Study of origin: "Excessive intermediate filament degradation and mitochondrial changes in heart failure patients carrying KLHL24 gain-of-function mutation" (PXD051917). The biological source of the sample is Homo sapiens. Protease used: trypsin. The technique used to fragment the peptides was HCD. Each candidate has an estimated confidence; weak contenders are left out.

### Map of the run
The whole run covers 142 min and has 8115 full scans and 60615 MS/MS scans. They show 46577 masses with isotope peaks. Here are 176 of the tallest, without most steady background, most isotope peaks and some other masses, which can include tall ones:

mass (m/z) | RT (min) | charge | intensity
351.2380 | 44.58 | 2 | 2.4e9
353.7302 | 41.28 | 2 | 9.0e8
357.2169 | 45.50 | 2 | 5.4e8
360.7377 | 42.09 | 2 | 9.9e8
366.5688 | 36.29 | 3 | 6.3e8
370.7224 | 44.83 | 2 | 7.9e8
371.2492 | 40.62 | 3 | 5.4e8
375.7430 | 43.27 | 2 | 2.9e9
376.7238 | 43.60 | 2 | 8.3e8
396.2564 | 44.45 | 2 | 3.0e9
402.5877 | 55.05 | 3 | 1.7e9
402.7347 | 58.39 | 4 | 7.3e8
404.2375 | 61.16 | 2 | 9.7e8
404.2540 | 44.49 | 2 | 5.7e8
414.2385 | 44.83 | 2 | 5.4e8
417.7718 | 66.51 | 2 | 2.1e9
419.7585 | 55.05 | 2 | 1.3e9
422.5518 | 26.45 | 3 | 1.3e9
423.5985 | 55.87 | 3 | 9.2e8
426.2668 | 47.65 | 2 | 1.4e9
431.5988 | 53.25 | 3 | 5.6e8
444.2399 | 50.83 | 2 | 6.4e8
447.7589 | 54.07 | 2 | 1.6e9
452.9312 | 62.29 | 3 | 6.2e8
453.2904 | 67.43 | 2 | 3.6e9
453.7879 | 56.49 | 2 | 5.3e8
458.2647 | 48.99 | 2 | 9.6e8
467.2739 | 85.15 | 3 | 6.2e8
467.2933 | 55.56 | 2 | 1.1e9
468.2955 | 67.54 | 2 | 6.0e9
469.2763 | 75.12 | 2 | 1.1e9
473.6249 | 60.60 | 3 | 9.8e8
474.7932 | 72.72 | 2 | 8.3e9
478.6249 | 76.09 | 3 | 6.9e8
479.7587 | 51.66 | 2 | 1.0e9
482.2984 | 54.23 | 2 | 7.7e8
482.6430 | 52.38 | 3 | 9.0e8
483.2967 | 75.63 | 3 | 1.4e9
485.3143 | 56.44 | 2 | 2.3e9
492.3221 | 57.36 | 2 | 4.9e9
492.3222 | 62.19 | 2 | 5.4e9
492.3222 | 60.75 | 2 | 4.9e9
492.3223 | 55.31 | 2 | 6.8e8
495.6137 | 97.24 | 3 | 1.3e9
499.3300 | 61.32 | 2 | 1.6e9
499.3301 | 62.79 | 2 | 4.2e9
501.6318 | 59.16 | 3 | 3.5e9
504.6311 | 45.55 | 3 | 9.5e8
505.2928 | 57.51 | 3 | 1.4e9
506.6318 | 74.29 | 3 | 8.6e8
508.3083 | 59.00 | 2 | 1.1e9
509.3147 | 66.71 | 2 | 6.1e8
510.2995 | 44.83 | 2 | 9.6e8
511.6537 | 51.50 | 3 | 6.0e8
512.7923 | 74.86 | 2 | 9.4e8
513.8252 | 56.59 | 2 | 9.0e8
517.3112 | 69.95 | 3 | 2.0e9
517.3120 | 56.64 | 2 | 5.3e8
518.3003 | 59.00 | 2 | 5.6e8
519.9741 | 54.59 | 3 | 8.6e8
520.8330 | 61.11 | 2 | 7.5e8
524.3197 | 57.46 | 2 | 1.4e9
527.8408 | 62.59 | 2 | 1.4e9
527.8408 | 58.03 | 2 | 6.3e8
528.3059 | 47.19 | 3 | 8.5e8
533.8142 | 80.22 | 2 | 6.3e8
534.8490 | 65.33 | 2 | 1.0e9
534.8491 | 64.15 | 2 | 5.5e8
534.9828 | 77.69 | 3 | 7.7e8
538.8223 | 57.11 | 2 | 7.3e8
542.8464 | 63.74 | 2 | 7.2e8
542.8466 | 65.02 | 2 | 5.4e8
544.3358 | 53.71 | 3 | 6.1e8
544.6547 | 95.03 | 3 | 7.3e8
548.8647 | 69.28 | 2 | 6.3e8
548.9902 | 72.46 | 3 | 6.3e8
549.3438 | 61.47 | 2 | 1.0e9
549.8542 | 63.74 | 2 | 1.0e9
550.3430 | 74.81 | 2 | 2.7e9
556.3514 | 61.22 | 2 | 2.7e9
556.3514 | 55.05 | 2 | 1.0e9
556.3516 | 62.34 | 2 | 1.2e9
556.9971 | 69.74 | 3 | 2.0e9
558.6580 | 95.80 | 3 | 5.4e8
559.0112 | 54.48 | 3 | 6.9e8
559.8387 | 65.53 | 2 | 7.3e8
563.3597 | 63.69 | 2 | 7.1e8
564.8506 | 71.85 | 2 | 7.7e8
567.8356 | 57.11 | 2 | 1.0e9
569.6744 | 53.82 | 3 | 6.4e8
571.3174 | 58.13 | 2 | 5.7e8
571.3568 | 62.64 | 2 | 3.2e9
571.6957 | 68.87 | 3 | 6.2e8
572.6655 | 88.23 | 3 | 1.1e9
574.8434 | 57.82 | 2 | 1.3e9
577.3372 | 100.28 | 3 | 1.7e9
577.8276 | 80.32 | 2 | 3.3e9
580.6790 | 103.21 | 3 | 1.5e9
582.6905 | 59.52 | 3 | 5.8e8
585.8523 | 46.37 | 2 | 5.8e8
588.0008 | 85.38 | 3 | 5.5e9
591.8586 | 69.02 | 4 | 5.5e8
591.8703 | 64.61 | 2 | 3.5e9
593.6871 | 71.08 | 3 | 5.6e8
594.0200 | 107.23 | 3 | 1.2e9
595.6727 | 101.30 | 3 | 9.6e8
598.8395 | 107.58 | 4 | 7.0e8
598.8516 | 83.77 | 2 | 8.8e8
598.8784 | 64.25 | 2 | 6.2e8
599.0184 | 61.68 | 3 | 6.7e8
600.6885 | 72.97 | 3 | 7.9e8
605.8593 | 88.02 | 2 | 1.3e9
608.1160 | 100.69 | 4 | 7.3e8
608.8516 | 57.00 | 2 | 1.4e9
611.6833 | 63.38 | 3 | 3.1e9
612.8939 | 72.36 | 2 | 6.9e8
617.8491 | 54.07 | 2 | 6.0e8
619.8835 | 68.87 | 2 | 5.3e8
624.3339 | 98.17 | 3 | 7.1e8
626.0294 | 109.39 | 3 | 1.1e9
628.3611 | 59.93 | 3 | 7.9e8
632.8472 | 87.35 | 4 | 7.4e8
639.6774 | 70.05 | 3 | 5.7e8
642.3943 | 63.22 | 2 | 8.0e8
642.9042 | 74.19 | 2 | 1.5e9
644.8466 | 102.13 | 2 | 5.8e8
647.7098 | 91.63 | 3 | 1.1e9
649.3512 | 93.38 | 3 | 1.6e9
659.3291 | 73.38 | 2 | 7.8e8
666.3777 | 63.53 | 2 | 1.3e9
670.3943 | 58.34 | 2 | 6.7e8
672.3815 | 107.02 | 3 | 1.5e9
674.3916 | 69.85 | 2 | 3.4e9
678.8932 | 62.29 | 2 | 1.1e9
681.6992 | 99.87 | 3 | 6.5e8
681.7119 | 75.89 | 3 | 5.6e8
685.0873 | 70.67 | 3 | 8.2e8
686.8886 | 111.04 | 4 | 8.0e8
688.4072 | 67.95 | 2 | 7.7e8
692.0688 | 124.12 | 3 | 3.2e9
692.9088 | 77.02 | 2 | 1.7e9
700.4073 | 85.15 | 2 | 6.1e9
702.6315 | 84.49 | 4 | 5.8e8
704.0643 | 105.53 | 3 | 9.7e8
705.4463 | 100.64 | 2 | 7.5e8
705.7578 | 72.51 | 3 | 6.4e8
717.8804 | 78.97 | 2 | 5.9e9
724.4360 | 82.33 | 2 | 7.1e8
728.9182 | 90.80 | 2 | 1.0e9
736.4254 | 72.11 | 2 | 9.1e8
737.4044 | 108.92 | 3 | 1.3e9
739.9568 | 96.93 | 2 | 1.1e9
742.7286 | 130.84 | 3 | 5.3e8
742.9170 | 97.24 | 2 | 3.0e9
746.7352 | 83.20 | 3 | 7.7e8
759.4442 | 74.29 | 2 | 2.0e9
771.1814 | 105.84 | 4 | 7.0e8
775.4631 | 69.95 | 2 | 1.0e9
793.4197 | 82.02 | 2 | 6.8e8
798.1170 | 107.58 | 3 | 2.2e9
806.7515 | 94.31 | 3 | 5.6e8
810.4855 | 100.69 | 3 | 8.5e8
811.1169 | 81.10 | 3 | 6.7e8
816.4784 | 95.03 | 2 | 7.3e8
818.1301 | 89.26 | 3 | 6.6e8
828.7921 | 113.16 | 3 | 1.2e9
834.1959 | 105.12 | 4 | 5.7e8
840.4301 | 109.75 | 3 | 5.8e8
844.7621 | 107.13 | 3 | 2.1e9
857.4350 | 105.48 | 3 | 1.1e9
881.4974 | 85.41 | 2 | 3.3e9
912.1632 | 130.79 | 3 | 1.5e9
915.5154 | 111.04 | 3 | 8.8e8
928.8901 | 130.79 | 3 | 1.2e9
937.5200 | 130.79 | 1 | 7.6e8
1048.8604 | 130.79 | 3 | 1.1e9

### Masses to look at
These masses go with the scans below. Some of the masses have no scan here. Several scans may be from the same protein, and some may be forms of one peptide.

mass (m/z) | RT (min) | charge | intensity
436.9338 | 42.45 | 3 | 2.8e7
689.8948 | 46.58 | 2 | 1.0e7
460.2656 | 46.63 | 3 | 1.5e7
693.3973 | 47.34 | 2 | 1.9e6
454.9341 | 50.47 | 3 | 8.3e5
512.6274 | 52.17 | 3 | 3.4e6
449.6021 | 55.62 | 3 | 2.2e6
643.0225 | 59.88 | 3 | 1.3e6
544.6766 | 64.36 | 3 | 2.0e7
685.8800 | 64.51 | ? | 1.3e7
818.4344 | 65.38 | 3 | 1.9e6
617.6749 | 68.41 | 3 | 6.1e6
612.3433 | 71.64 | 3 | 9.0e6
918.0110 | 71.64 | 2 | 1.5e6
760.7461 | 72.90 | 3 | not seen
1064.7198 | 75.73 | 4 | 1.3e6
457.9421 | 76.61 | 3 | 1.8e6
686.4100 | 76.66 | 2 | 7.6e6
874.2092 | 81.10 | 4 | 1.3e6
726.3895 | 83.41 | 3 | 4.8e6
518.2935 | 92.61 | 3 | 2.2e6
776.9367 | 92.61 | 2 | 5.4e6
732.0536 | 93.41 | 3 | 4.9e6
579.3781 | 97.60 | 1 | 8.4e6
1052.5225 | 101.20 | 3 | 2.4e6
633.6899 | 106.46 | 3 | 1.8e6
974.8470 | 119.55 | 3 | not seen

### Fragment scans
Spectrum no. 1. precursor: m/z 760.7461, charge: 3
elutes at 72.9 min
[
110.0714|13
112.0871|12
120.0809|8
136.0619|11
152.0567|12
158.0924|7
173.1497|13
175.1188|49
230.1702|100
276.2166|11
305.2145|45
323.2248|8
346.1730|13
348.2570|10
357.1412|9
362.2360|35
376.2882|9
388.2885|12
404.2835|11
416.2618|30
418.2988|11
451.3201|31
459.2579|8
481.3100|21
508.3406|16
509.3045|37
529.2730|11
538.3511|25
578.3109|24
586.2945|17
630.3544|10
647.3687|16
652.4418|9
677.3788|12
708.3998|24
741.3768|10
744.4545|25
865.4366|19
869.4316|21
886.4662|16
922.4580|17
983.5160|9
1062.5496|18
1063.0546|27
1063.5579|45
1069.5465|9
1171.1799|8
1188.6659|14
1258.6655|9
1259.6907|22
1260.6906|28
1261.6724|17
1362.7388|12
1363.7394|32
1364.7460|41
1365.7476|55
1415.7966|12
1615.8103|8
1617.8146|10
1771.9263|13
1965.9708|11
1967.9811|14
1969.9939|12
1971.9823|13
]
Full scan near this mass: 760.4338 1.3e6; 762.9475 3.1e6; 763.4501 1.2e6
Matches:
1) (tmtpro)-GFP(ox)GADGVAGP(ox)K(tmtpro)GPAGER, probability 0.70
Protein: Collagen alpha-1(I) chain (COL1A1, P02452), if the peptide is right
Annotation: 175.1188 -> y1+, 529.2730 -> y5+, 586.2945 -> y6+, 1188.6659 -> y9+, 630.3544 -> y10++, 1415.7966 -> y12+, 708.3998 -> y12++, 1771.9263 -> y16+, 886.4662 -> y16++, 362.2360 -> b1+, 509.3045 -> b2+, 865.4366 -> b6+, 922.4580 -> b7+, 158.0924 -> y1-NH3+, 481.3100 -> a2+, 357.1412 -> P(ox)GAD internal, 112.0871 -> immonium R-NH3, 120.0809 -> immonium F, 305.2145 -> cleaved tag

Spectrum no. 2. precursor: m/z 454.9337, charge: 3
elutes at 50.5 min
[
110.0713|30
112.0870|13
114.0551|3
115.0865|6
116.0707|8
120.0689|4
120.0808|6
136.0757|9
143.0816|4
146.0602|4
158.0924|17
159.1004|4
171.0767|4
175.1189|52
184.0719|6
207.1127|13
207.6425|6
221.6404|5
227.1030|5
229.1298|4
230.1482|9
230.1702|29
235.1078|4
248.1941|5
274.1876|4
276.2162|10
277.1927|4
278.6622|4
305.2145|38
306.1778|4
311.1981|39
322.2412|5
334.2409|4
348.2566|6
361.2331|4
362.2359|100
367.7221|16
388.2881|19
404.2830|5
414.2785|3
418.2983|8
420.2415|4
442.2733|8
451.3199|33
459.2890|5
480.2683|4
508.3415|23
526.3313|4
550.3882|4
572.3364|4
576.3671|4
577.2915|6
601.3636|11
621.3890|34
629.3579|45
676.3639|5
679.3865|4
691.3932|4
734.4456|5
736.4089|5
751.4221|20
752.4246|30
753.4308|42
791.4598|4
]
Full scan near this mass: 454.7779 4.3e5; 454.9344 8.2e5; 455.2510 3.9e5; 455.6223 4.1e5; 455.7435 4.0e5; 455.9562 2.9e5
Matches:
1) (tmtpro)-GPP(ox)GP(ox)P(ox)GK(tmtpro), probability 0.90
Protein: Collagen alpha-1(I) chain (COL1A1, P02452) (or a close relative)
Annotation: 451.3199 -> y1+, 508.3415 -> y2+, 621.3890 -> y3+, 311.1981 -> y3++, 367.7221 -> y4++, 791.4598 -> y5+, 362.2359 -> b1+, 459.2890 -> b2+, 572.3364 -> b3+, 629.3579 -> b4+, 334.2409 -> a1+, 601.3636 -> a4+, 305.2145 -> cleaved tag

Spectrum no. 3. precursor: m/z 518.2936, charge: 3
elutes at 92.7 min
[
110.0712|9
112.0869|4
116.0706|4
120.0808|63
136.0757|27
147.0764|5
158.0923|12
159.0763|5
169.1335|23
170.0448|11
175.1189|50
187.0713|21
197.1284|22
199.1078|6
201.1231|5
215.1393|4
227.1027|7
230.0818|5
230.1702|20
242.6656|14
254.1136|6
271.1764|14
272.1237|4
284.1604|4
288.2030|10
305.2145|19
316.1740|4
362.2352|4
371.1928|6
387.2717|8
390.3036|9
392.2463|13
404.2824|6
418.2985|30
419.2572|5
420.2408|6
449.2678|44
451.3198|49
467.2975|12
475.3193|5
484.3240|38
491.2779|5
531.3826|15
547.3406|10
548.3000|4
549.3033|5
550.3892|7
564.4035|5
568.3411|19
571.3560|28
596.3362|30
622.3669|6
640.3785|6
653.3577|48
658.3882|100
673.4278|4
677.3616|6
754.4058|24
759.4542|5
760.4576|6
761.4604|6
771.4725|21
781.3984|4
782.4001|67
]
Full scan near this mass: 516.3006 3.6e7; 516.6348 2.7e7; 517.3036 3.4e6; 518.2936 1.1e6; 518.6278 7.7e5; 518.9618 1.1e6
Matches:
1) (tmtpro)-SGFGEISSPVIR, probability 0.99
Protein: Nuclear pore complex protein Nup107 (NUP107, P57740)
Annotation: 175.1189 -> y1+, 288.2030 -> y2+, 387.2717 -> y3+, 484.3240 -> y4+, 242.6656 -> y4++, 571.3560 -> y5+, 658.3882 -> y6+, 771.4725 -> y7+, 392.2463 -> b1+, 449.2678 -> b2+, 596.3362 -> b3+, 653.3577 -> b4+, 782.4001 -> b5+, 158.0923 -> y1-NH3+, 271.1764 -> y2-NH3+, 467.2975 -> y4-NH3+, 640.3785 -> y6-H2O+, 568.3411 -> a3+, 754.4058 -> a5+, 159.0763 -> GE-CO internal, 169.1335 -> PV-CO internal, 187.0713 -> GE internal, 197.1284 -> PV internal, 201.1231 -> IS internal, 254.1136 -> SSP-H2O internal, 272.1237 -> SSP internal, 284.1604 -> SPV internal, 371.1928 -> SSPV internal, 112.0869 -> immonium R-NH3, 120.0808 -> immonium F, 305.2145 -> cleaved tag

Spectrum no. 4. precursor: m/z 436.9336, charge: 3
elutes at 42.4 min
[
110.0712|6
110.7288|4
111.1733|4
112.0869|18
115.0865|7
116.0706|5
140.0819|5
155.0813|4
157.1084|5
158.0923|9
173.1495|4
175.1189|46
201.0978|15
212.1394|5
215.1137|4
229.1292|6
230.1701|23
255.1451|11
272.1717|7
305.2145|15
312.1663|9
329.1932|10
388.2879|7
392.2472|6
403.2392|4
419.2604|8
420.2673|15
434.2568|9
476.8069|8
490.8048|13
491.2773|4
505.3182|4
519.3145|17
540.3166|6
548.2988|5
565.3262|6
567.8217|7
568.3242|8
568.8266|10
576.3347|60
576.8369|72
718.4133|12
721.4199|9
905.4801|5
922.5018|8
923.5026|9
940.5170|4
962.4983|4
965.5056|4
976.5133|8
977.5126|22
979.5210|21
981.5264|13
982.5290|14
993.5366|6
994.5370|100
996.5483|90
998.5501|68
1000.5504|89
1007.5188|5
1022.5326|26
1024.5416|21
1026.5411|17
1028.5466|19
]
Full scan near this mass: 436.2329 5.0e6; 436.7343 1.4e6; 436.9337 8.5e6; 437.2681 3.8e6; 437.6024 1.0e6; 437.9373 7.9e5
Matches:
1) (tmtpro)-EGGK(tmtpro)GPR, probability 0.90
Protein: Collagen alpha-1(I) chain (COL1A1, P02452) (or a close relative)
Annotation: 175.1189 -> y1+, 272.1717 -> y2+, 329.1932 -> y3+, 434.2568 -> b1+, 491.2773 -> b2+, 548.2988 -> b3+, 490.8048 -> b4++, 519.3145 -> b5++, 157.1084 -> y1-H2O+, 158.0923 -> y1-NH3+, 255.1451 -> y2-NH3+, 312.1663 -> y3-NH3+, 112.0869 -> immonium R-NH3, 305.2145 -> cleaved tag

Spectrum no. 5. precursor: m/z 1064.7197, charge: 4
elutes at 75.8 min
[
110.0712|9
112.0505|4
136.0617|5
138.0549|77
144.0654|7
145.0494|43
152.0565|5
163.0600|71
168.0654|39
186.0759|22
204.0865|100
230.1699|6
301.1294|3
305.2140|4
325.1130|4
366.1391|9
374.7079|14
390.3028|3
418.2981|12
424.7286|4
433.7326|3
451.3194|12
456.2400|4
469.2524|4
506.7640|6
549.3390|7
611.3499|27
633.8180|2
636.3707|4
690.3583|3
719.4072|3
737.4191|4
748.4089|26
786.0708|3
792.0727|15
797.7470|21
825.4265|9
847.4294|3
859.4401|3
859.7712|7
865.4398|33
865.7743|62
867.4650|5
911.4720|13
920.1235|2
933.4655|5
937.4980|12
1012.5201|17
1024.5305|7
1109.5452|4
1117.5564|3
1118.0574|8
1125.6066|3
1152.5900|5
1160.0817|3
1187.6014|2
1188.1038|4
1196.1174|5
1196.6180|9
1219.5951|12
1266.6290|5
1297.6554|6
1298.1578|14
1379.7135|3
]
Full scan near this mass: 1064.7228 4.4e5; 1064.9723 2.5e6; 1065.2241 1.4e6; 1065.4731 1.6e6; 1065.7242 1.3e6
Matches:
1) (tmtpro)-LMSTEASQN(HexNAc2Hex9)ITYHC(cam)K(tmtpro), probability 0.90
Protein: Collagen alpha-1(I) chain (COL1A1, P02452)
Annotation: 451.3194 -> y1+, 611.3499 -> y2+, 748.4089 -> y3+, 374.7079 -> y3++, 911.4720 -> y4+, 456.2400 -> y4++, 1012.5201 -> y5+, 506.7640 -> y5++, 1125.6066 -> y6+, 418.2981 -> b1+, 549.3390 -> b2+, 636.3707 -> b3+, 737.4191 -> b4+, 937.4980 -> b6+, 1024.5305 -> b7+, 1152.5900 -> b8+, 1266.6290 -> b9+, 1379.7135 -> b10+, 719.4072 -> b4-H2O+, 390.3028 -> a1+, 138.0549 -> ox HexNAc fragment, 144.0654 -> ox HexNAc fragment, 168.0654 -> ox HexNAc-2H2O, 186.0759 -> ox HexNAc-H2O, 204.0865 -> ox HexNAc, 366.1391 -> ox HexHexNAc, 797.7470 -> Y0+++, 865.4398 -> Y1+++, 1196.1174 -> Y0++, 1297.6554 -> Y1++, 301.1294 -> YH internal, 110.0712 -> immonium H, 305.2140 -> cleaved tag, 865.7743 -> Y1+++ 13C, 1196.6180 -> Y0++ 13C, 1298.1578 -> Y1++ 13C

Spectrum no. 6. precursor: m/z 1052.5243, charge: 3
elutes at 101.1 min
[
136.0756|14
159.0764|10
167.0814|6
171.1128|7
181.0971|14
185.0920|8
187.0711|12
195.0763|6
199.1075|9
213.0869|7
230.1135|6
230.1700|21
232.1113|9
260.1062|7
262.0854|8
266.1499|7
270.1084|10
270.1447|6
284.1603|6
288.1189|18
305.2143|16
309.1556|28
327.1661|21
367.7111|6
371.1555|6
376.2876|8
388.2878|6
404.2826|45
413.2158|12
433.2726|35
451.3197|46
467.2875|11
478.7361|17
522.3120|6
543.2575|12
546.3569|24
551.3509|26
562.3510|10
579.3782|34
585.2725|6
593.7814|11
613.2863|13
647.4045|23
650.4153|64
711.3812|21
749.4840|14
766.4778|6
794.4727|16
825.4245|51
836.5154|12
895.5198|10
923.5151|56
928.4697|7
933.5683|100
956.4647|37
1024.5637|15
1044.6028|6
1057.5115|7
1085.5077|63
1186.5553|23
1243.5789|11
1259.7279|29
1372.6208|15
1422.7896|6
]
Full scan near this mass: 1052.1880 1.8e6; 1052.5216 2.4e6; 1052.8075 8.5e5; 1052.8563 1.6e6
Matches:
1) (tmtpro)-VFC(cam)NMETGETC(cam)VYPTQPSVAQK(tmtpro) via the M+1 peak, probability 0.99
Protein: Collagen alpha-1(I) chain (COL1A1, P02452)
Annotation: 451.3197 -> y1+, 579.3782 -> y2+, 650.4153 -> y3+, 749.4840 -> y4+, 836.5154 -> y5+, 933.5683 -> y6+, 467.2875 -> y6++, 1259.7279 -> y9+, 1422.7896 -> y10+, 404.2826 -> b1+, 551.3509 -> b2+, 711.3812 -> b3+, 825.4245 -> b4+, 956.4647 -> b5+, 1085.5077 -> b6+, 1186.5553 -> b7+, 1243.5789 -> b8+, 1372.6208 -> b9+, 562.3510 -> y2-NH3+, 1044.6028 -> y7-NH3+, 522.3120 -> y7-H2O++, 376.2876 -> a1+, 928.4697 -> a5+, 1057.5115 -> a6+, 159.0764 -> TG internal, 167.0814 -> PS-H2O internal, 171.1128 -> VA internal, 181.0971 -> PT-H2O internal, 185.0920 -> PS internal, 187.0711 -> GE internal, 199.1075 -> PT internal, 230.1135 -> TQ internal, 232.1113 -> C(cam)V-CO internal, 260.1062 -> C(cam)V internal, 262.0854 -> TC(cam) internal, 266.1499 -> PSV-H2O internal, 270.1084 -> ETG-H2O internal, 284.1603 -> PSV internal, 288.1189 -> ETG internal, 309.1556 -> PTQ-H2O internal, 327.1661 -> PTQ internal, 136.0756 -> immonium Y, 305.2143 -> cleaved tag

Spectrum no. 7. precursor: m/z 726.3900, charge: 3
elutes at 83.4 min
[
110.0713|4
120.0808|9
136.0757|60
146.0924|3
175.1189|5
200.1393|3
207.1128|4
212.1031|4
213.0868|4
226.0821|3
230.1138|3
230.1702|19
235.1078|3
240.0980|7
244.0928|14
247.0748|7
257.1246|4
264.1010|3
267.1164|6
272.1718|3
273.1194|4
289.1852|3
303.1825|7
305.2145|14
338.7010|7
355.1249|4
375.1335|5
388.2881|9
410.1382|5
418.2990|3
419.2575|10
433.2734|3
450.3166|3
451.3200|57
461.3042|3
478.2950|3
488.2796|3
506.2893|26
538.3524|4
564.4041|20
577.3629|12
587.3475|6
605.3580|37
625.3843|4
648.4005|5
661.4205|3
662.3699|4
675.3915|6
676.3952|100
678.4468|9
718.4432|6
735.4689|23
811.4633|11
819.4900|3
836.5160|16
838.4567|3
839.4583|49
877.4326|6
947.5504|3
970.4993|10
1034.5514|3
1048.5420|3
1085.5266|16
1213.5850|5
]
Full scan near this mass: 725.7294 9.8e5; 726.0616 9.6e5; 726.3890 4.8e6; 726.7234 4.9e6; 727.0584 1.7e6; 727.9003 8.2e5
Matches:
1) (tmtpro)-NSVAYMDQQTGNLK(tmtpro), probability 0.99
Protein: Collagen alpha-1(I) chain (COL1A1, P02452)
Annotation: 451.3200 -> y1+, 564.4041 -> y2+, 678.4468 -> y3+, 735.4689 -> y4+, 836.5160 -> y5+, 419.2575 -> b1+, 506.2893 -> b2+, 605.3580 -> b3+, 676.3952 -> b4+, 839.4583 -> b5+, 970.4993 -> b6+, 1085.5266 -> b7+, 1213.5850 -> b8+, 661.4205 -> y3-NH3+, 718.4432 -> y4-NH3+, 819.4900 -> y5-NH3+, 947.5504 -> y6-NH3+, 488.2796 -> b2-H2O+, 587.3475 -> b3-H2O+, 478.2950 -> a2+, 577.3629 -> a3+, 648.4005 -> a4+, 811.4633 -> a5+, 207.1128 -> AY-CO internal, 212.1031 -> QT-H2O internal, 230.1138 -> QT internal, 235.1078 -> AY internal, 244.0928 -> DQ internal, 247.0748 -> MD internal, 257.1246 -> QQ internal, 273.1194 -> TGN internal, 375.1335 -> MDQ internal, 410.1382 -> YMD internal, 136.0757 -> immonium Y, 305.2145 -> cleaved tag

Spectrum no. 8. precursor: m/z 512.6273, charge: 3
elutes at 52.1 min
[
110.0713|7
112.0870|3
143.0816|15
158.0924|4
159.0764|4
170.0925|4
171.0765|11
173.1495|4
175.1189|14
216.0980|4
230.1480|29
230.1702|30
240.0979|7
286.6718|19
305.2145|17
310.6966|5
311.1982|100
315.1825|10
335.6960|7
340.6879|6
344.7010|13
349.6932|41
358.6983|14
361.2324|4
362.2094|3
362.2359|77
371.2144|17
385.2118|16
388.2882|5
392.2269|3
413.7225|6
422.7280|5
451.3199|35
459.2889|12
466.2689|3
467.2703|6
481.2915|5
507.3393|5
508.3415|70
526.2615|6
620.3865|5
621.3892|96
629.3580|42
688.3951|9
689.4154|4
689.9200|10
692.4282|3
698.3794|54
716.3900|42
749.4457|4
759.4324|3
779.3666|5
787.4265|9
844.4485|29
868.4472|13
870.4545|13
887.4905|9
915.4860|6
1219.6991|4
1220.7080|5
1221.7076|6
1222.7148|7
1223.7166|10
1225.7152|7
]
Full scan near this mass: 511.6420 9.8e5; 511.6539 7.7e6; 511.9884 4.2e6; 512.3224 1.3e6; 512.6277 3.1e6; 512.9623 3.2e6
Matches:
1) (tmtpro)-GPP(ox)GSAGAP(ox)GK(tmtpro), probability 0.75
Protein: Collagen alpha-1(I) chain (COL1A1, P02452), if the peptide is right
Annotation: 451.3199 -> y1+, 508.3415 -> y2+, 621.3892 -> y3+, 311.1982 -> y3++, 692.4282 -> y4+, 749.4457 -> y5+, 362.2359 -> b1+, 459.2889 -> b2+, 629.3580 -> b4+, 716.3900 -> b5+, 787.4265 -> b6+, 844.4485 -> b7+, 915.4860 -> b8+, 698.3794 -> b5-H2O+, 688.3951 -> a5+, 759.4324 -> a6+, 887.4905 -> a8+, 143.0816 -> P(ox)G-CO internal, 159.0764 -> SA internal, 171.0765 -> P(ox)G internal, 216.0980 -> GSA internal, 305.2145 -> cleaved tag

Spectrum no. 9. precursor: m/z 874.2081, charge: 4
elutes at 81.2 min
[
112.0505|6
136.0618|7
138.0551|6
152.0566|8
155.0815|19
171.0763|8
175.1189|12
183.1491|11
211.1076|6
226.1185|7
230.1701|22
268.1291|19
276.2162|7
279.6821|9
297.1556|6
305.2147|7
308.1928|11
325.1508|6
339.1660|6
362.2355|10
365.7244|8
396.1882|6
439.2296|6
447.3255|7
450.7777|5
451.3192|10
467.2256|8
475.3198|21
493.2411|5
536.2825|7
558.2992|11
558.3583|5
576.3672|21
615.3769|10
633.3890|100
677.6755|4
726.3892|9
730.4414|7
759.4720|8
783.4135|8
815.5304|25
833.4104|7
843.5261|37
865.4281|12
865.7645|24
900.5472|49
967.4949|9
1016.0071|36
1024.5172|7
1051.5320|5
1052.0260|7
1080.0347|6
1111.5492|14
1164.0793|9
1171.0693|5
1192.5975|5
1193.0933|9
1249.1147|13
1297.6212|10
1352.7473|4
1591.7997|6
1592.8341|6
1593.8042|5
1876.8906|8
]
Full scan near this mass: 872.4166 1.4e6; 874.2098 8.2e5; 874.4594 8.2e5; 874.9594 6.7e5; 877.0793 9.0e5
Matches: no peptide assigned

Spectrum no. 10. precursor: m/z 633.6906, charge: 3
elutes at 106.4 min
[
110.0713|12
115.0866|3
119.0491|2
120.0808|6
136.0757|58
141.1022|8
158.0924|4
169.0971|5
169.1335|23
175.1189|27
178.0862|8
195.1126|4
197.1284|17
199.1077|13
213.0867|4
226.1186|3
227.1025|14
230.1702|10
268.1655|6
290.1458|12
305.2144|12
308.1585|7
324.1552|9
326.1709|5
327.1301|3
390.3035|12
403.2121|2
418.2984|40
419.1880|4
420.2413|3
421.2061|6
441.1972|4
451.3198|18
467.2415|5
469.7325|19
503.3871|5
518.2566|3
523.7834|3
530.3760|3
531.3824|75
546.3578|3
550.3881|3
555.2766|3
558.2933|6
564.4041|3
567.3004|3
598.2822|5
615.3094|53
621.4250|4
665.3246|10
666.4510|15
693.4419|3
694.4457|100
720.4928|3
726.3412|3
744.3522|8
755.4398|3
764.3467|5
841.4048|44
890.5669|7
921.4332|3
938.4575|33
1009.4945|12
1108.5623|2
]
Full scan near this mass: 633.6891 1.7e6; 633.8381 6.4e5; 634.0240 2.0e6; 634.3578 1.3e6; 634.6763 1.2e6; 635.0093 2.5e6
Matches:
1) (tmtpro)-LLYPVAPPEPVEDR, probability 0.99
Protein: Ras GTPase-activating protein 1 (RASA1, P20936)
Annotation: 175.1189 -> y1+, 290.1458 -> y2+, 419.1880 -> y3+, 518.2566 -> y4+, 615.3094 -> y5+, 308.1585 -> y5++, 744.3522 -> y6+, 841.4048 -> y7+, 421.2061 -> y7++, 938.4575 -> y8+, 469.7325 -> y8++, 1009.4945 -> y9+, 1108.5623 -> y10+, 418.2984 -> b1+, 531.3824 -> b2+, 694.4457 -> b3+, 890.5669 -> b5+, 158.0924 -> y1-NH3+, 598.2822 -> y5-NH3+, 726.3412 -> y6-H2O+, 921.4332 -> y8-NH3+, 390.3035 -> a1+, 503.3871 -> a2+, 666.4510 -> a3+, 141.1022 -> AP-CO internal, 169.0971 -> AP internal, 169.1335 -> PV-CO internal, 195.1126 -> PP internal, 197.1284 -> PV internal, 199.1077 -> PE-CO internal, 227.1025 -> PE internal, 268.1655 -> PVA internal, 324.1552 -> PPE internal, 326.1709 -> EPV internal, 441.1972 -> PVED internal, 136.0757 -> immonium Y, 305.2144 -> cleaved tag

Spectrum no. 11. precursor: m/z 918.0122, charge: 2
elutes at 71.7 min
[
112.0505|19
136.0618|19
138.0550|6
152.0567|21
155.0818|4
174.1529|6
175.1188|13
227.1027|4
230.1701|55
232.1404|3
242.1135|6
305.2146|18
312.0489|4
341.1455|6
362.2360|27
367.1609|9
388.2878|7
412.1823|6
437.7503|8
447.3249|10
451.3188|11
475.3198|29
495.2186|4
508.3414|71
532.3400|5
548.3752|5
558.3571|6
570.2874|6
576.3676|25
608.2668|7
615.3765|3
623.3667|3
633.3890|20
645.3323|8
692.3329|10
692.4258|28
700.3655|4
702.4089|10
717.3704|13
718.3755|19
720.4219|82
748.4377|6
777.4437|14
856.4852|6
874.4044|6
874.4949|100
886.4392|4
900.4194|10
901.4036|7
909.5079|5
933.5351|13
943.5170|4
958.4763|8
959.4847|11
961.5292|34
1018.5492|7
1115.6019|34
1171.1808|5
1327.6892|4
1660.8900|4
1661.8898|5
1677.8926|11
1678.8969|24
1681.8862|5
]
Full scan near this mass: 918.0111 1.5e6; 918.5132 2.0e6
Matches:
1) (tmtpro)-GLTGSPGSPGPDGK(tmtpro), probability 0.99
Protein: Collagen alpha-1(I) chain (COL1A1, P02452)
Annotation: 451.3188 -> y1+, 508.3414 -> y2+, 623.3667 -> y3+, 777.4437 -> y5+, 1018.5492 -> y8+, 362.2360 -> b1+, 475.3198 -> b2+, 576.3676 -> b3+, 633.3890 -> b4+, 720.4219 -> b5+, 874.4949 -> b7+, 961.5292 -> b8+, 1115.6019 -> b10+, 1327.6892 -> b12+, 558.3571 -> b3-H2O+, 615.3765 -> b4-H2O+, 702.4089 -> b5-H2O+, 856.4852 -> b7-H2O+, 943.5170 -> b8-H2O+, 447.3249 -> a2+, 548.3752 -> a3+, 692.4258 -> a5+, 933.5351 -> a8+, 155.0818 -> PG internal, 242.1135 -> GSP internal, 367.1609 -> PGPD internal, 305.2146 -> cleaved tag

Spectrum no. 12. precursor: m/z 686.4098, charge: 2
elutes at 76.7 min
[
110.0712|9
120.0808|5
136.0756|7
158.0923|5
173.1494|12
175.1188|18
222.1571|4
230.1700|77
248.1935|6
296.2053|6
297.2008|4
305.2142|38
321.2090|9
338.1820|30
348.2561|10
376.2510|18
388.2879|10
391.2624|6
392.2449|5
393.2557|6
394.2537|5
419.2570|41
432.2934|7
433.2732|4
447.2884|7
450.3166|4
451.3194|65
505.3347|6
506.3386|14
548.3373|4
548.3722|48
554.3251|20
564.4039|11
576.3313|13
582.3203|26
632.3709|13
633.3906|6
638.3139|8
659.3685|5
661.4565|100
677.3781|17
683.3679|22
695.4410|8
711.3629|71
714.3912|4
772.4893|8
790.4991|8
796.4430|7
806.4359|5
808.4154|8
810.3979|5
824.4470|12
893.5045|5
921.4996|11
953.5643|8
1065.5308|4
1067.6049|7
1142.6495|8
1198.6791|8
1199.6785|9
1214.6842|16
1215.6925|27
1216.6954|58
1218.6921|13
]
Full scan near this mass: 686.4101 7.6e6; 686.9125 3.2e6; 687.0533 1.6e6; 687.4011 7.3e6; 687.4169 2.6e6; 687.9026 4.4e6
Matches:
1) (tmtpro)-AAETFPK(tmtpro), probability 0.99
Protein: Transcription factor Gibbin (AHDC1, Q5TGY3)
Annotation: 451.3194 -> y1+, 548.3722 -> y2+, 695.4410 -> y3+, 376.2510 -> b1+, 447.2884 -> b2+, 576.3313 -> b3+, 677.3781 -> b4+, 824.4470 -> b5+, 921.4996 -> b6+, 659.3685 -> b4-H2O+, 806.4359 -> b5-H2O+, 348.2561 -> a1+, 548.3373 -> a3+, 893.5045 -> a6+, 120.0808 -> immonium F, 305.2142 -> cleaved tag

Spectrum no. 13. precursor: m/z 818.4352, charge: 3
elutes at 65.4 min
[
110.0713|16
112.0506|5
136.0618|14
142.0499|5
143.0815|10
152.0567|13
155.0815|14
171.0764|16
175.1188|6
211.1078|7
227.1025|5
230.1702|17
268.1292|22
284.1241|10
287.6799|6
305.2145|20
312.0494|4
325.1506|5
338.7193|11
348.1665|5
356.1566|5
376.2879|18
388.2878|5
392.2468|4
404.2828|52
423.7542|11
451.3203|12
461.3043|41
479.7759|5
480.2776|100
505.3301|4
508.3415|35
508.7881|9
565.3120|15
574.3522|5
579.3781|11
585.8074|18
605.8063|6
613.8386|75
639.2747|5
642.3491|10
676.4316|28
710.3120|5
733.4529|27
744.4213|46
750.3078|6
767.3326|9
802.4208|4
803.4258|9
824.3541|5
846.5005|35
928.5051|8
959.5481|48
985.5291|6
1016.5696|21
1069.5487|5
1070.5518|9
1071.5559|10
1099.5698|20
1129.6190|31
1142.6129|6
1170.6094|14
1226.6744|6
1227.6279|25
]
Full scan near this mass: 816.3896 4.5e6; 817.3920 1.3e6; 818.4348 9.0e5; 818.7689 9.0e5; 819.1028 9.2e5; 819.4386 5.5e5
Matches:
1) (tmtpro)-VGP(ox)P(ox)GPSGNAGPP(ox)GP(ox)P(ox)GPAGK(tmtpro), probability 0.75
Protein: Collagen alpha-1(I) chain (COL1A1, P02452), if the peptide is right
Annotation: 451.3203 -> y1+, 508.3415 -> y2+, 579.3781 -> y3+, 676.4316 -> y4+, 338.7193 -> y4++, 733.4529 -> y5+, 846.5005 -> y6+, 423.7542 -> y6++, 959.5481 -> y7+, 480.2776 -> y7++, 1016.5696 -> y8+, 508.7881 -> y8++, 1129.6190 -> y9+, 565.3120 -> y9++, 1226.6744 -> y10+, 613.8386 -> y10++, 642.3491 -> y11++, 404.2828 -> b1+, 461.3043 -> b2+, 574.3522 -> b3+, 744.4213 -> b5+, 928.5051 -> b7+, 985.5291 -> b8+, 1099.5698 -> b9+, 1170.6094 -> b10+, 1227.6279 -> b11+, 376.2879 -> a1+, 1142.6129 -> a10+, 143.0815 -> GP(ox)-CO internal, 155.0815 -> GP internal, 171.0764 -> GP(ox) internal, 211.1078 -> PP(ox) internal, 227.1025 -> P(ox)P(ox) internal, 268.1292 -> P(ox)GP internal, 284.1241 -> GP(ox)P(ox) internal, 325.1506 -> GPP(ox)G internal, 356.1566 -> PSGN internal, 305.2145 -> cleaved tag

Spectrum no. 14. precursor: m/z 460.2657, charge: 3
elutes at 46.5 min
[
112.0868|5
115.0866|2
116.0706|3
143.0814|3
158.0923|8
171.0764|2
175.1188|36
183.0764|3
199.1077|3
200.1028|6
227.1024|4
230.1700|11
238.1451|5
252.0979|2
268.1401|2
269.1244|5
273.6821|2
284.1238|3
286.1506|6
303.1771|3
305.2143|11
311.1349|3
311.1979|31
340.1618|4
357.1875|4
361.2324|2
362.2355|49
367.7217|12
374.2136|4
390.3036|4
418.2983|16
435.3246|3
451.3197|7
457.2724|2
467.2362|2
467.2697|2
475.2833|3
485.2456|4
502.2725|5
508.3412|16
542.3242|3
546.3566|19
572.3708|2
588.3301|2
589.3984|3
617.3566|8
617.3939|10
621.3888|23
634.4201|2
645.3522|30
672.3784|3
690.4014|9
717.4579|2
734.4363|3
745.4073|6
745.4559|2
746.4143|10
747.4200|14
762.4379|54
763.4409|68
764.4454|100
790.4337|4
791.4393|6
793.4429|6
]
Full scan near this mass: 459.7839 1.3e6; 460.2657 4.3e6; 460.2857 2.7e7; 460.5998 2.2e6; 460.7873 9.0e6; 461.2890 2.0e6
Compared with scan 2, this peptide measures about 16.00 Da heavier. Shared peaks include scan 2's b1+, y1+, y2+, y3+, y3++ and y4++. Shifted by that mass: scan 2's b2+ to 475.2833, b3+ to 588.3301, b4+ to 645.3522.
Matches:
1) (tmtpro)-GP(ox)P(ox)GP(ox)P(ox)GK(tmtpro), probability 0.90
Protein: Collagen alpha-1(I) chain (COL1A1, P02452) (or a close relative)
Annotation: 451.3197 -> y1+, 508.3412 -> y2+, 621.3888 -> y3+, 311.1979 -> y3++, 734.4363 -> y4+, 367.7217 -> y4++, 362.2355 -> b1+, 475.2833 -> b2+, 588.3301 -> b3+, 645.3522 -> b4+, 457.2724 -> b2-H2O+, 617.3566 -> a4+, 284.1238 -> P(ox)P(ox)G internal, 305.2143 -> cleaved tag

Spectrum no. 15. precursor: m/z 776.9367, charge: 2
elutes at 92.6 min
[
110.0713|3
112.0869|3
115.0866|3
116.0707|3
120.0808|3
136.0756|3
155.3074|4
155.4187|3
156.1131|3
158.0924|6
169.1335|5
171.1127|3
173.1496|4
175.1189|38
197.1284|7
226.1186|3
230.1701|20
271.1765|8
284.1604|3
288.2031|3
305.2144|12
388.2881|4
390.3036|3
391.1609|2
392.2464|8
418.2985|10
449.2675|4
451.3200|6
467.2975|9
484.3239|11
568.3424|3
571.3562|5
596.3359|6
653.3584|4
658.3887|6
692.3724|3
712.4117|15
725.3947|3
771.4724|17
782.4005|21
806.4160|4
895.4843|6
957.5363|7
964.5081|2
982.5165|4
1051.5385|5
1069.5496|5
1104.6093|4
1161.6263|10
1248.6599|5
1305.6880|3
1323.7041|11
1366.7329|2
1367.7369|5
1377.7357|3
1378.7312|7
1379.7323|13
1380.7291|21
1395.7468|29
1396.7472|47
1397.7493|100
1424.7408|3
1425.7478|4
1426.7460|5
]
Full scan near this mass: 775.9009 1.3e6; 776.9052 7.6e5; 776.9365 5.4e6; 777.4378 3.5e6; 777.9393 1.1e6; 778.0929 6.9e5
Same neutral mass as scan 3, in a different charge state and at about the same time. The peaks in common include that scan's b4+, b5+, y1+, y2+, y4+, y5+, y6+ and y7+.
Matches:
1) (tmtpro)-SGFGEISSPVIR, probability 0.99
Protein: Nuclear pore complex protein Nup107 (NUP107, P57740)
Annotation: 175.1189 -> y1+, 288.2031 -> y2+, 484.3239 -> y4+, 571.3562 -> y5+, 658.3887 -> y6+, 771.4724 -> y7+, 957.5363 -> y9+, 1104.6093 -> y10+, 1161.6263 -> y11+, 392.2464 -> b1+, 449.2675 -> b2+, 596.3359 -> b3+, 653.3584 -> b4+, 782.4005 -> b5+, 895.4843 -> b6+, 982.5165 -> b7+, 1069.5496 -> b8+, 158.0924 -> y1-NH3+, 271.1765 -> y2-NH3+, 467.2975 -> y4-NH3+, 964.5081 -> b7-H2O+, 1051.5385 -> b8-H2O+, 568.3424 -> a3+, 284.1604 -> SPV internal, 391.1609 -> GFGE internal, 112.0869 -> immonium R-NH3, 120.0808 -> immonium F, 305.2144 -> cleaved tag

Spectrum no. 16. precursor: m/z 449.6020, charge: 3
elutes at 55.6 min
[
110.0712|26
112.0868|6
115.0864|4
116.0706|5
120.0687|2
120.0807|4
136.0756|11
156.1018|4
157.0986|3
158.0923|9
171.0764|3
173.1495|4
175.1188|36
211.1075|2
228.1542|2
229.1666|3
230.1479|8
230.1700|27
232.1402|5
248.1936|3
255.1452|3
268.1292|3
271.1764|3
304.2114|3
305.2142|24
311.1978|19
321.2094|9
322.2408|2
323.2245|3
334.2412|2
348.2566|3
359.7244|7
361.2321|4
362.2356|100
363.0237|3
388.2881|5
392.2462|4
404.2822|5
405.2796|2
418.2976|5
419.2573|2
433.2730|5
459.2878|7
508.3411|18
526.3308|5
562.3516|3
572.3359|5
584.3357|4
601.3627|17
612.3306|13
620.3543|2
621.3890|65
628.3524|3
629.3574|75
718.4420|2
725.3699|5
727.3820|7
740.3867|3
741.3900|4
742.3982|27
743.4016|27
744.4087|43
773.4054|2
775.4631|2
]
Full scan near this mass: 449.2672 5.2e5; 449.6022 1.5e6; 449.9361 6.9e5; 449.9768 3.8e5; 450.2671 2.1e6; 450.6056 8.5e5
Compared with scan 2, this peptide measures about 16.00 Da lighter. The peaks in common include scan 2's b1+, b2+, b3+, b4+, y2+, y3+ and y3++. Moved by the same mass, divided by the ion's charge: that scan's y4++ to 359.7244, y5+ to 775.4631.
Matches:
1) (tmtpro)-GPP(ox)GPP(ox)GK(tmtpro), probability 0.75
Protein: Collagen alpha-1(I) chain (COL1A1, P02452) (or a close relative), if the peptide is right
Annotation: 508.3411 -> y2+, 621.3890 -> y3+, 311.1978 -> y3++, 718.4420 -> y4+, 359.7244 -> y4++, 775.4631 -> y5+, 362.2356 -> b1+, 459.2878 -> b2+, 572.3359 -> b3+, 629.3574 -> b4+, 334.2412 -> a1+, 601.3627 -> a4+, 171.0764 -> P(ox)G internal, 211.1075 -> PP(ox) internal, 268.1292 -> PP(ox)G internal, 305.2142 -> cleaved tag

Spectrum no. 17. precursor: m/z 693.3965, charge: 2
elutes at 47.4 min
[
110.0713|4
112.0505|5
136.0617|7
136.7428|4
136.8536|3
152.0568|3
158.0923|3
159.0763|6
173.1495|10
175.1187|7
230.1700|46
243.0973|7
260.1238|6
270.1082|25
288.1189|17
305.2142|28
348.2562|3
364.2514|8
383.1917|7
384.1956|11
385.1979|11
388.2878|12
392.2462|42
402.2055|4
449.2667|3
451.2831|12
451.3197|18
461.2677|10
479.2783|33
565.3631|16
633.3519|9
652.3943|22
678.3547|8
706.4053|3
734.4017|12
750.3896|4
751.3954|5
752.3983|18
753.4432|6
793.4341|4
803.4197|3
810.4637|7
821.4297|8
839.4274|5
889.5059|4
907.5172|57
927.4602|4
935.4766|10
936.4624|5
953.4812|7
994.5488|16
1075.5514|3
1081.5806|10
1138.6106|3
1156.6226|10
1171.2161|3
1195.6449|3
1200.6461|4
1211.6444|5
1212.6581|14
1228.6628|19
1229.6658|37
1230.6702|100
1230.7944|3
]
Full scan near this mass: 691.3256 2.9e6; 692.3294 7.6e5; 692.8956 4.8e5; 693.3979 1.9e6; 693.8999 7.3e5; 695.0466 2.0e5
Matches:
1) (tmtpro)-SSPGTSNK(tmtpro), probability 0.99
Protein: Ras GTPase-activating protein 1 (RASA1, P20936)
Annotation: 451.3197 -> y1+, 565.3631 -> y2+, 652.3943 -> y3+, 753.4432 -> y4+, 810.4637 -> y5+, 907.5172 -> y6+, 994.5488 -> y7+, 392.2462 -> b1+, 479.2783 -> b2+, 633.3519 -> b4+, 734.4017 -> b5+, 821.4297 -> b6+, 935.4766 -> b7+, 793.4341 -> y5-NH3+, 889.5059 -> y6-H2O+, 461.2677 -> b2-H2O+, 803.4197 -> b6-H2O+, 364.2514 -> a1+, 451.2831 -> a2+, 706.4053 -> a5+, 305.2142 -> cleaved tag

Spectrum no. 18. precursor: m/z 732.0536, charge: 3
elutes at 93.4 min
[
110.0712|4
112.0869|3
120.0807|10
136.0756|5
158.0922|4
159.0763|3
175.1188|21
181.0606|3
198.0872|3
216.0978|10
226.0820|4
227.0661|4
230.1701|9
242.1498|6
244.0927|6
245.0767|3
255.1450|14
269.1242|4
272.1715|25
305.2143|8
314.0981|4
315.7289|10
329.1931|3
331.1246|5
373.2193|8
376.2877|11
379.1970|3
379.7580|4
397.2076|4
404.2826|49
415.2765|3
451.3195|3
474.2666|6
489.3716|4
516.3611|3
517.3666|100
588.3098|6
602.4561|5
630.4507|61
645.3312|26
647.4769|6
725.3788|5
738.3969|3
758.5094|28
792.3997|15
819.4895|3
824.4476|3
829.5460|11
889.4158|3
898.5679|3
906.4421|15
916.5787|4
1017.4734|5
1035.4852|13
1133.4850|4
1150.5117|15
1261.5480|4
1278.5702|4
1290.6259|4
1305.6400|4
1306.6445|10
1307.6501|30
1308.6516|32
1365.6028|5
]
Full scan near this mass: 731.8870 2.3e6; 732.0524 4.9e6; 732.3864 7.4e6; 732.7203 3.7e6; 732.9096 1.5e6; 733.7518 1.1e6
Matches:
1) (tmtpro)-VLLQASQDENFGNTTPR, probability 0.99
Protein: Nuclear pore complex protein Nup107 (NUP107, P57740)
Annotation: 175.1188 -> y1+, 272.1715 -> y2+, 373.2193 -> y3+, 474.2666 -> y4+, 588.3098 -> y5+, 645.3312 -> y6+, 792.3997 -> y7+, 906.4421 -> y8+, 1035.4852 -> y9+, 1150.5117 -> y10+, 1278.5702 -> y11+, 1365.6028 -> y12+, 404.2826 -> b1+, 517.3666 -> b2+, 630.4507 -> b3+, 758.5094 -> b4+, 829.5460 -> b5+, 916.5787 -> b6+, 158.0922 -> y1-NH3+, 255.1450 -> y2-NH3+, 889.4158 -> y8-NH3+, 1017.4734 -> y9-H2O+, 1133.4850 -> y10-NH3+, 1261.5480 -> y11-NH3+, 898.5679 -> b6-H2O+, 376.2877 -> a1+, 489.3716 -> a2+, 602.4561 -> a3+, 159.0763 -> AS internal, 198.0872 -> SQ-H2O internal, 216.0978 -> SQ internal, 227.0661 -> DE-H2O internal, 242.1498 -> LQ internal, 244.0927 -> QD internal, 245.0767 -> DE internal, 331.1246 -> SQD internal, 112.0869 -> immonium R-NH3, 120.0807 -> immonium F, 305.2143 -> cleaved tag

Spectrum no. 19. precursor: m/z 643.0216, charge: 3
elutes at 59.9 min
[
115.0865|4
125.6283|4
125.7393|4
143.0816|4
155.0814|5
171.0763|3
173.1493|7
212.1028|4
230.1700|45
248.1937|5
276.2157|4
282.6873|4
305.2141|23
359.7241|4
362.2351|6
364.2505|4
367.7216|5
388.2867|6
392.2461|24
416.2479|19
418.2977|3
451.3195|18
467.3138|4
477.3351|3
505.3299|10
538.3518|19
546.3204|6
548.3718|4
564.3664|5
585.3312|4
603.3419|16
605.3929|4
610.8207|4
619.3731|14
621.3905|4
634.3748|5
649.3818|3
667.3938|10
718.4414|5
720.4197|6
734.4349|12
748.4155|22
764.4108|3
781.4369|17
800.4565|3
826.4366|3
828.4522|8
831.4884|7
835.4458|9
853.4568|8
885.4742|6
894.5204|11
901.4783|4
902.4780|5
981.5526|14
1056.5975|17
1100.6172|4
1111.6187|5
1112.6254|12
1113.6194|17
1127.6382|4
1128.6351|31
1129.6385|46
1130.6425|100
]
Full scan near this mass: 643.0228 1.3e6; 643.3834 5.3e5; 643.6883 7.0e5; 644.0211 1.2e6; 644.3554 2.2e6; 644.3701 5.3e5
Matches:
1) (tmtpro)-GPSGPQGPGGPP(ox)GP(ox)K(tmtpro), probability 0.70
Protein: Collagen alpha-1(I) chain (COL1A1, P02452), if the peptide is right
Annotation: 451.3195 -> y1+, 564.3664 -> y2+, 282.6873 -> y2++, 621.3905 -> y3+, 734.4349 -> y4+, 367.7216 -> y4++, 831.4884 -> y5+, 416.2479 -> y5++, 362.2351 -> b1+, 546.3204 -> b3+, 603.3419 -> b4+, 828.4522 -> b6+, 885.4742 -> b7+, 585.3312 -> b4-H2O+, 800.4565 -> a6+, 305.2141 -> cleaved tag

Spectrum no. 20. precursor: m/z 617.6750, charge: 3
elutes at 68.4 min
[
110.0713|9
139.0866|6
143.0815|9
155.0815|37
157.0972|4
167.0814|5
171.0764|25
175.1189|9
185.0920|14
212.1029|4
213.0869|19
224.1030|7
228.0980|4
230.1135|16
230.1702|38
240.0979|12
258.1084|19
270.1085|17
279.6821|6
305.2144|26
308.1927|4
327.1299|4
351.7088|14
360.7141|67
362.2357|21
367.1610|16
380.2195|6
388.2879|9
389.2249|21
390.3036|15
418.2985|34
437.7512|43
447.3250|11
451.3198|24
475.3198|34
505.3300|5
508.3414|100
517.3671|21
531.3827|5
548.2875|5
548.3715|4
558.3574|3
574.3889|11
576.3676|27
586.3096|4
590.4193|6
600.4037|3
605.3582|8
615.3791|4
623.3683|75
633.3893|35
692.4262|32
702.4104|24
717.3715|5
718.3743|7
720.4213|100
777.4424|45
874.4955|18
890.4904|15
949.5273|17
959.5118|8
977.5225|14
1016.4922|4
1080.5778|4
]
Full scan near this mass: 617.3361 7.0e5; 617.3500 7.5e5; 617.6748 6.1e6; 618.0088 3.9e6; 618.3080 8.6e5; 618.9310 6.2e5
Against scan 11, this peptide measures about 15.99 Da heavier. Recurring here: that scan's b2+, b3+, b4+, b5+, y1+, y2+, y3+ and y5+. Shifted by that mass: scan 11's b7+ to 890.4904, b8+ to 977.5225.
Matches:
1) (tmtpro)-GLTGSP(ox)GSPGPDGK(tmtpro), probability 0.70
Protein: Collagen alpha-1(I) chain (COL1A1, P02452), if the peptide is right
Annotation: 451.3198 -> y1+, 508.3414 -> y2+, 623.3683 -> y3+, 360.7141 -> y4++, 777.4424 -> y5+, 389.2249 -> y5++, 874.4955 -> y6+, 437.7512 -> y6++, 362.2357 -> b1+, 475.3198 -> b2+, 576.3676 -> b3+, 633.3893 -> b4+, 720.4213 -> b5+, 890.4904 -> b7+, 977.5225 -> b8+, 605.3582 -> y3-H2O+, 351.7088 -> y4-H2O++, 380.2195 -> y5-H2O++, 558.3574 -> b3-H2O+, 615.3791 -> b4-H2O+, 702.4104 -> b5-H2O+, 959.5118 -> b8-H2O+, 447.3250 -> a2+, 548.3715 -> a3+, 692.4262 -> a5+, 949.5273 -> a8+, 143.0815 -> P(ox)G-CO internal, 155.0815 -> PG internal, 157.0972 -> SP-CO internal, 167.0814 -> SP-H2O internal, 171.0764 -> P(ox)G internal, 185.0920 -> SP internal, 213.0869 -> PD internal, 240.0979 -> GSP(ox)-H2O internal, 258.1084 -> GSP(ox) internal, 270.1085 -> GPD internal, 327.1299 -> GPDG internal, 367.1610 -> PGPD internal, 305.2144 -> cleaved tag

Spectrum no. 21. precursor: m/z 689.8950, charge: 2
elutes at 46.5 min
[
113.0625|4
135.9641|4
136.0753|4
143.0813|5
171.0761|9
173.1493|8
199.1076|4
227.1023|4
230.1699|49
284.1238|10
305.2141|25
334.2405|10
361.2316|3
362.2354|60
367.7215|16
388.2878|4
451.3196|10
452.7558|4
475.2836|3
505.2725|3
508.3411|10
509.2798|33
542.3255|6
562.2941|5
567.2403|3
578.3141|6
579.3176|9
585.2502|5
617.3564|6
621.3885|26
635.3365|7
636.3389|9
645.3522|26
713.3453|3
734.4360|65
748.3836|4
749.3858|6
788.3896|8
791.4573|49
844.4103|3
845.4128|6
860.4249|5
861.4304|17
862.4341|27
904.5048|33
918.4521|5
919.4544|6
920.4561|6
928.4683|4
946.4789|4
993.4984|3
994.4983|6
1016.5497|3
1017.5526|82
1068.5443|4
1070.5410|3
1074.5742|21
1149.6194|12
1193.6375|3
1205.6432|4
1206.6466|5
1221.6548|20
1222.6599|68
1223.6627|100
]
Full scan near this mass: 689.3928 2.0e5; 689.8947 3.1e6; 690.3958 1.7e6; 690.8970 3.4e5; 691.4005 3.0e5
The same neutral mass as scan 14, at another charge and at about the same time. Shared peaks include that scan's b1+, b2+, b4+, y1+, y2+, y3+, y4+ and y4++.
Matches:
1) (tmtpro)-GP(ox)P(ox)GP(ox)P(ox)GK(tmtpro), probability 0.90
Protein: Collagen alpha-1(I) chain (COL1A1, P02452) (or a close relative)
Annotation: 451.3196 -> y1+, 508.3411 -> y2+, 621.3885 -> y3+, 734.4360 -> y4+, 367.7215 -> y4++, 791.4573 -> y5+, 904.5048 -> y6+, 452.7558 -> y6++, 1017.5526 -> y7+, 509.2798 -> y7++, 362.2354 -> b1+, 475.2836 -> b2+, 645.3522 -> b4+, 928.4683 -> b7+, 334.2405 -> a1+, 617.3564 -> a4+, 143.0813 -> P(ox)G-CO internal, 171.0761 -> P(ox)G internal, 199.1076 -> P(ox)P(ox)-CO internal, 227.1023 -> P(ox)P(ox) internal, 284.1238 -> P(ox)P(ox)G internal, 567.2403 -> P(ox)P(ox)GP(ox)P(ox)G internal, 305.2141 -> cleaved tag

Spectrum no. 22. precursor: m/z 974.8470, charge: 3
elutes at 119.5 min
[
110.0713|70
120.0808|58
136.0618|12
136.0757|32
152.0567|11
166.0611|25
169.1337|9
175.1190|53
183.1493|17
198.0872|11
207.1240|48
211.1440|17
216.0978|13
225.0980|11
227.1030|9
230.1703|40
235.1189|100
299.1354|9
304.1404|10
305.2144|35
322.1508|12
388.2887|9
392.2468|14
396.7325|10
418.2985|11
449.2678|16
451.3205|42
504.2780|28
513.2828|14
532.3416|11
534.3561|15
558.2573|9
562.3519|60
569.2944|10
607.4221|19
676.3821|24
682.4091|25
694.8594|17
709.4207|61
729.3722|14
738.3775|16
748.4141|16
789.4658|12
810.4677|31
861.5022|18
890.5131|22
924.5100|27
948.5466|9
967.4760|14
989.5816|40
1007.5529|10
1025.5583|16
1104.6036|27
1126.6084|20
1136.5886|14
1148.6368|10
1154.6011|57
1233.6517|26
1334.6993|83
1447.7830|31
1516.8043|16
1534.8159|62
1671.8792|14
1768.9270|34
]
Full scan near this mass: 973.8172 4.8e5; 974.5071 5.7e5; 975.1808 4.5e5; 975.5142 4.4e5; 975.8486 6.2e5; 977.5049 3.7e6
Matches:
1) (tmtpro)-SGLFTNTEPHSITEDVTISAVMLR, probability 0.99
Protein: Nuclear pore complex protein Nup107 (NUP107, P57740)
Annotation: 175.1190 -> y1+, 676.3821 -> y6+, 789.4658 -> y7+, 890.5131 -> y8+, 989.5816 -> y9+, 1104.6036 -> y10+, 1233.6517 -> y11+, 1334.6993 -> y12+, 1447.7830 -> y13+, 1534.8159 -> y14+, 1671.8792 -> y15+, 1768.9270 -> y16+, 392.2468 -> b1+, 449.2678 -> b2+, 562.3519 -> b3+, 709.4207 -> b4+, 810.4677 -> b5+, 924.5100 -> b6+, 1025.5583 -> b7+, 1154.6011 -> b8+, 694.8594 -> b10++, 738.3775 -> b11++, 967.4760 -> b15++, 1516.8043 -> y14-H2O+, 1007.5529 -> b7-H2O+, 1136.5886 -> b8-H2O+, 729.3722 -> b11-H2O++, 534.3561 -> a3+, 1126.6084 -> a8+, 198.0872 -> TN-H2O internal, 207.1240 -> PH-CO internal, 216.0978 -> TN internal, 225.0980 -> HS internal, 227.1030 -> EP internal, 235.1189 -> PH internal, 304.1404 -> PHS-H2O internal, 322.1508 -> PHS internal, 110.0713 -> immonium H, 120.0808 -> immonium F, 305.2144 -> cleaved tag

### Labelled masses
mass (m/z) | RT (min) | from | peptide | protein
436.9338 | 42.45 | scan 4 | (tmtpro)-EGGK(tmtpro)GPR | COL1A1 (or a close relative)
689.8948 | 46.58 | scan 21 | (tmtpro)-GP(ox)P(ox)GP(ox)P(ox)GK(tmtpro) | COL1A1 (or a close relative)
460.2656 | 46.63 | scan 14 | (tmtpro)-GP(ox)P(ox)GP(ox)P(ox)GK(tmtpro) | COL1A1 (or a close relative)
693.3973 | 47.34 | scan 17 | (tmtpro)-SSPGTSNK(tmtpro) | RASA1
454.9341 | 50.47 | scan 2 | (tmtpro)-GPP(ox)GP(ox)P(ox)GK(tmtpro) | COL1A1 (or a close relative)
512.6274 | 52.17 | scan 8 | (tmtpro)-GPP(ox)GSAGAP(ox)GK(tmtpro) (uncertain) | COL1A1, if the peptide is right
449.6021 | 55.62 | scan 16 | (tmtpro)-GPP(ox)GPP(ox)GK(tmtpro) (uncertain) | COL1A1 (or a close relative), if the peptide is right
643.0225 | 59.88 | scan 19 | (tmtpro)-GPSGPQGPGGPP(ox)GP(ox)K(tmtpro) (uncertain) | COL1A1, if the peptide is right
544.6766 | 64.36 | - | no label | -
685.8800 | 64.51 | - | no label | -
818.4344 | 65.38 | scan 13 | (tmtpro)-VGP(ox)P(ox)GPSGNAGPP(ox)GP(ox)P(ox)GPAGK(tmtpro) (uncertain) | COL1A1, if the peptide is right
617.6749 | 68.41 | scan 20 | (tmtpro)-GLTGSP(ox)GSPGPDGK(tmtpro) (uncertain) | COL1A1, if the peptide is right
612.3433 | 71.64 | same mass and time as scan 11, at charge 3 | (tmtpro)-GLTGSPGSPGPDGK(tmtpro) | COL1A1
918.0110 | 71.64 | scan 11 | (tmtpro)-GLTGSPGSPGPDGK(tmtpro) | COL1A1
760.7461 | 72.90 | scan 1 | (tmtpro)-GFP(ox)GADGVAGP(ox)K(tmtpro)GPAGER (uncertain) | COL1A1, if the peptide is right
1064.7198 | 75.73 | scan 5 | (tmtpro)-LMSTEASQN(HexNAc2Hex9)ITYHC(cam)K(tmtpro) | COL1A1
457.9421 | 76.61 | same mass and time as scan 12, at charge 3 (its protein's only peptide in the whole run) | (tmtpro)-AAETFPK(tmtpro) | AHDC1 (rests on one peptide)
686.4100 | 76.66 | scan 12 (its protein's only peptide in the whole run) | (tmtpro)-AAETFPK(tmtpro) | AHDC1 (rests on one peptide)
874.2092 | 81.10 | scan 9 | no label | -
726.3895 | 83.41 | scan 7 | (tmtpro)-NSVAYMDQQTGNLK(tmtpro) | COL1A1
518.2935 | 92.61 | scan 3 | (tmtpro)-SGFGEISSPVIR | NUP107
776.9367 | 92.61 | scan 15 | (tmtpro)-SGFGEISSPVIR | NUP107
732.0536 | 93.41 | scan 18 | (tmtpro)-VLLQASQDENFGNTTPR | NUP107
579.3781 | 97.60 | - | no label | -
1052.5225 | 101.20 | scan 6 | (tmtpro)-VFC(cam)NMETGETC(cam)VYPTQPSVAQK(tmtpro) via the M+1 peak | COL1A1
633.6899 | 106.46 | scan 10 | (tmtpro)-LLYPVAPPEPVEDR | RASA1
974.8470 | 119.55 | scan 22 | (tmtpro)-SGLFTNTEPHSITEDVTISAVMLR | NUP107

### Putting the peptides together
- Scans 2, 4, 5, 6, 7, 11, 14 and 21: 6 peptides of Collagen alpha-1(I) chain (COL1A1, P02452). These scans cover residues 221-228, 539-552, 904-910, 1289-1310 and 1357-1385 of its 1464 residues. 2 of the peptides could also come from a close relative. Scans 1, 8, 13, 16, 19 and 20 may belong here too.
- Scans 3, 15, 18 and 22: 3 peptides of Nuclear pore complex protein Nup107 (NUP107, P57740). These scans cover residues 4-15, 32-48 and 119-142 of its 925 residues.
- Scans 10 and 17: 2 peptides of Ras GTPase-activating protein 1 (RASA1, P20936). These scans cover residues 268-281 and 581-588 of its 1047 residues.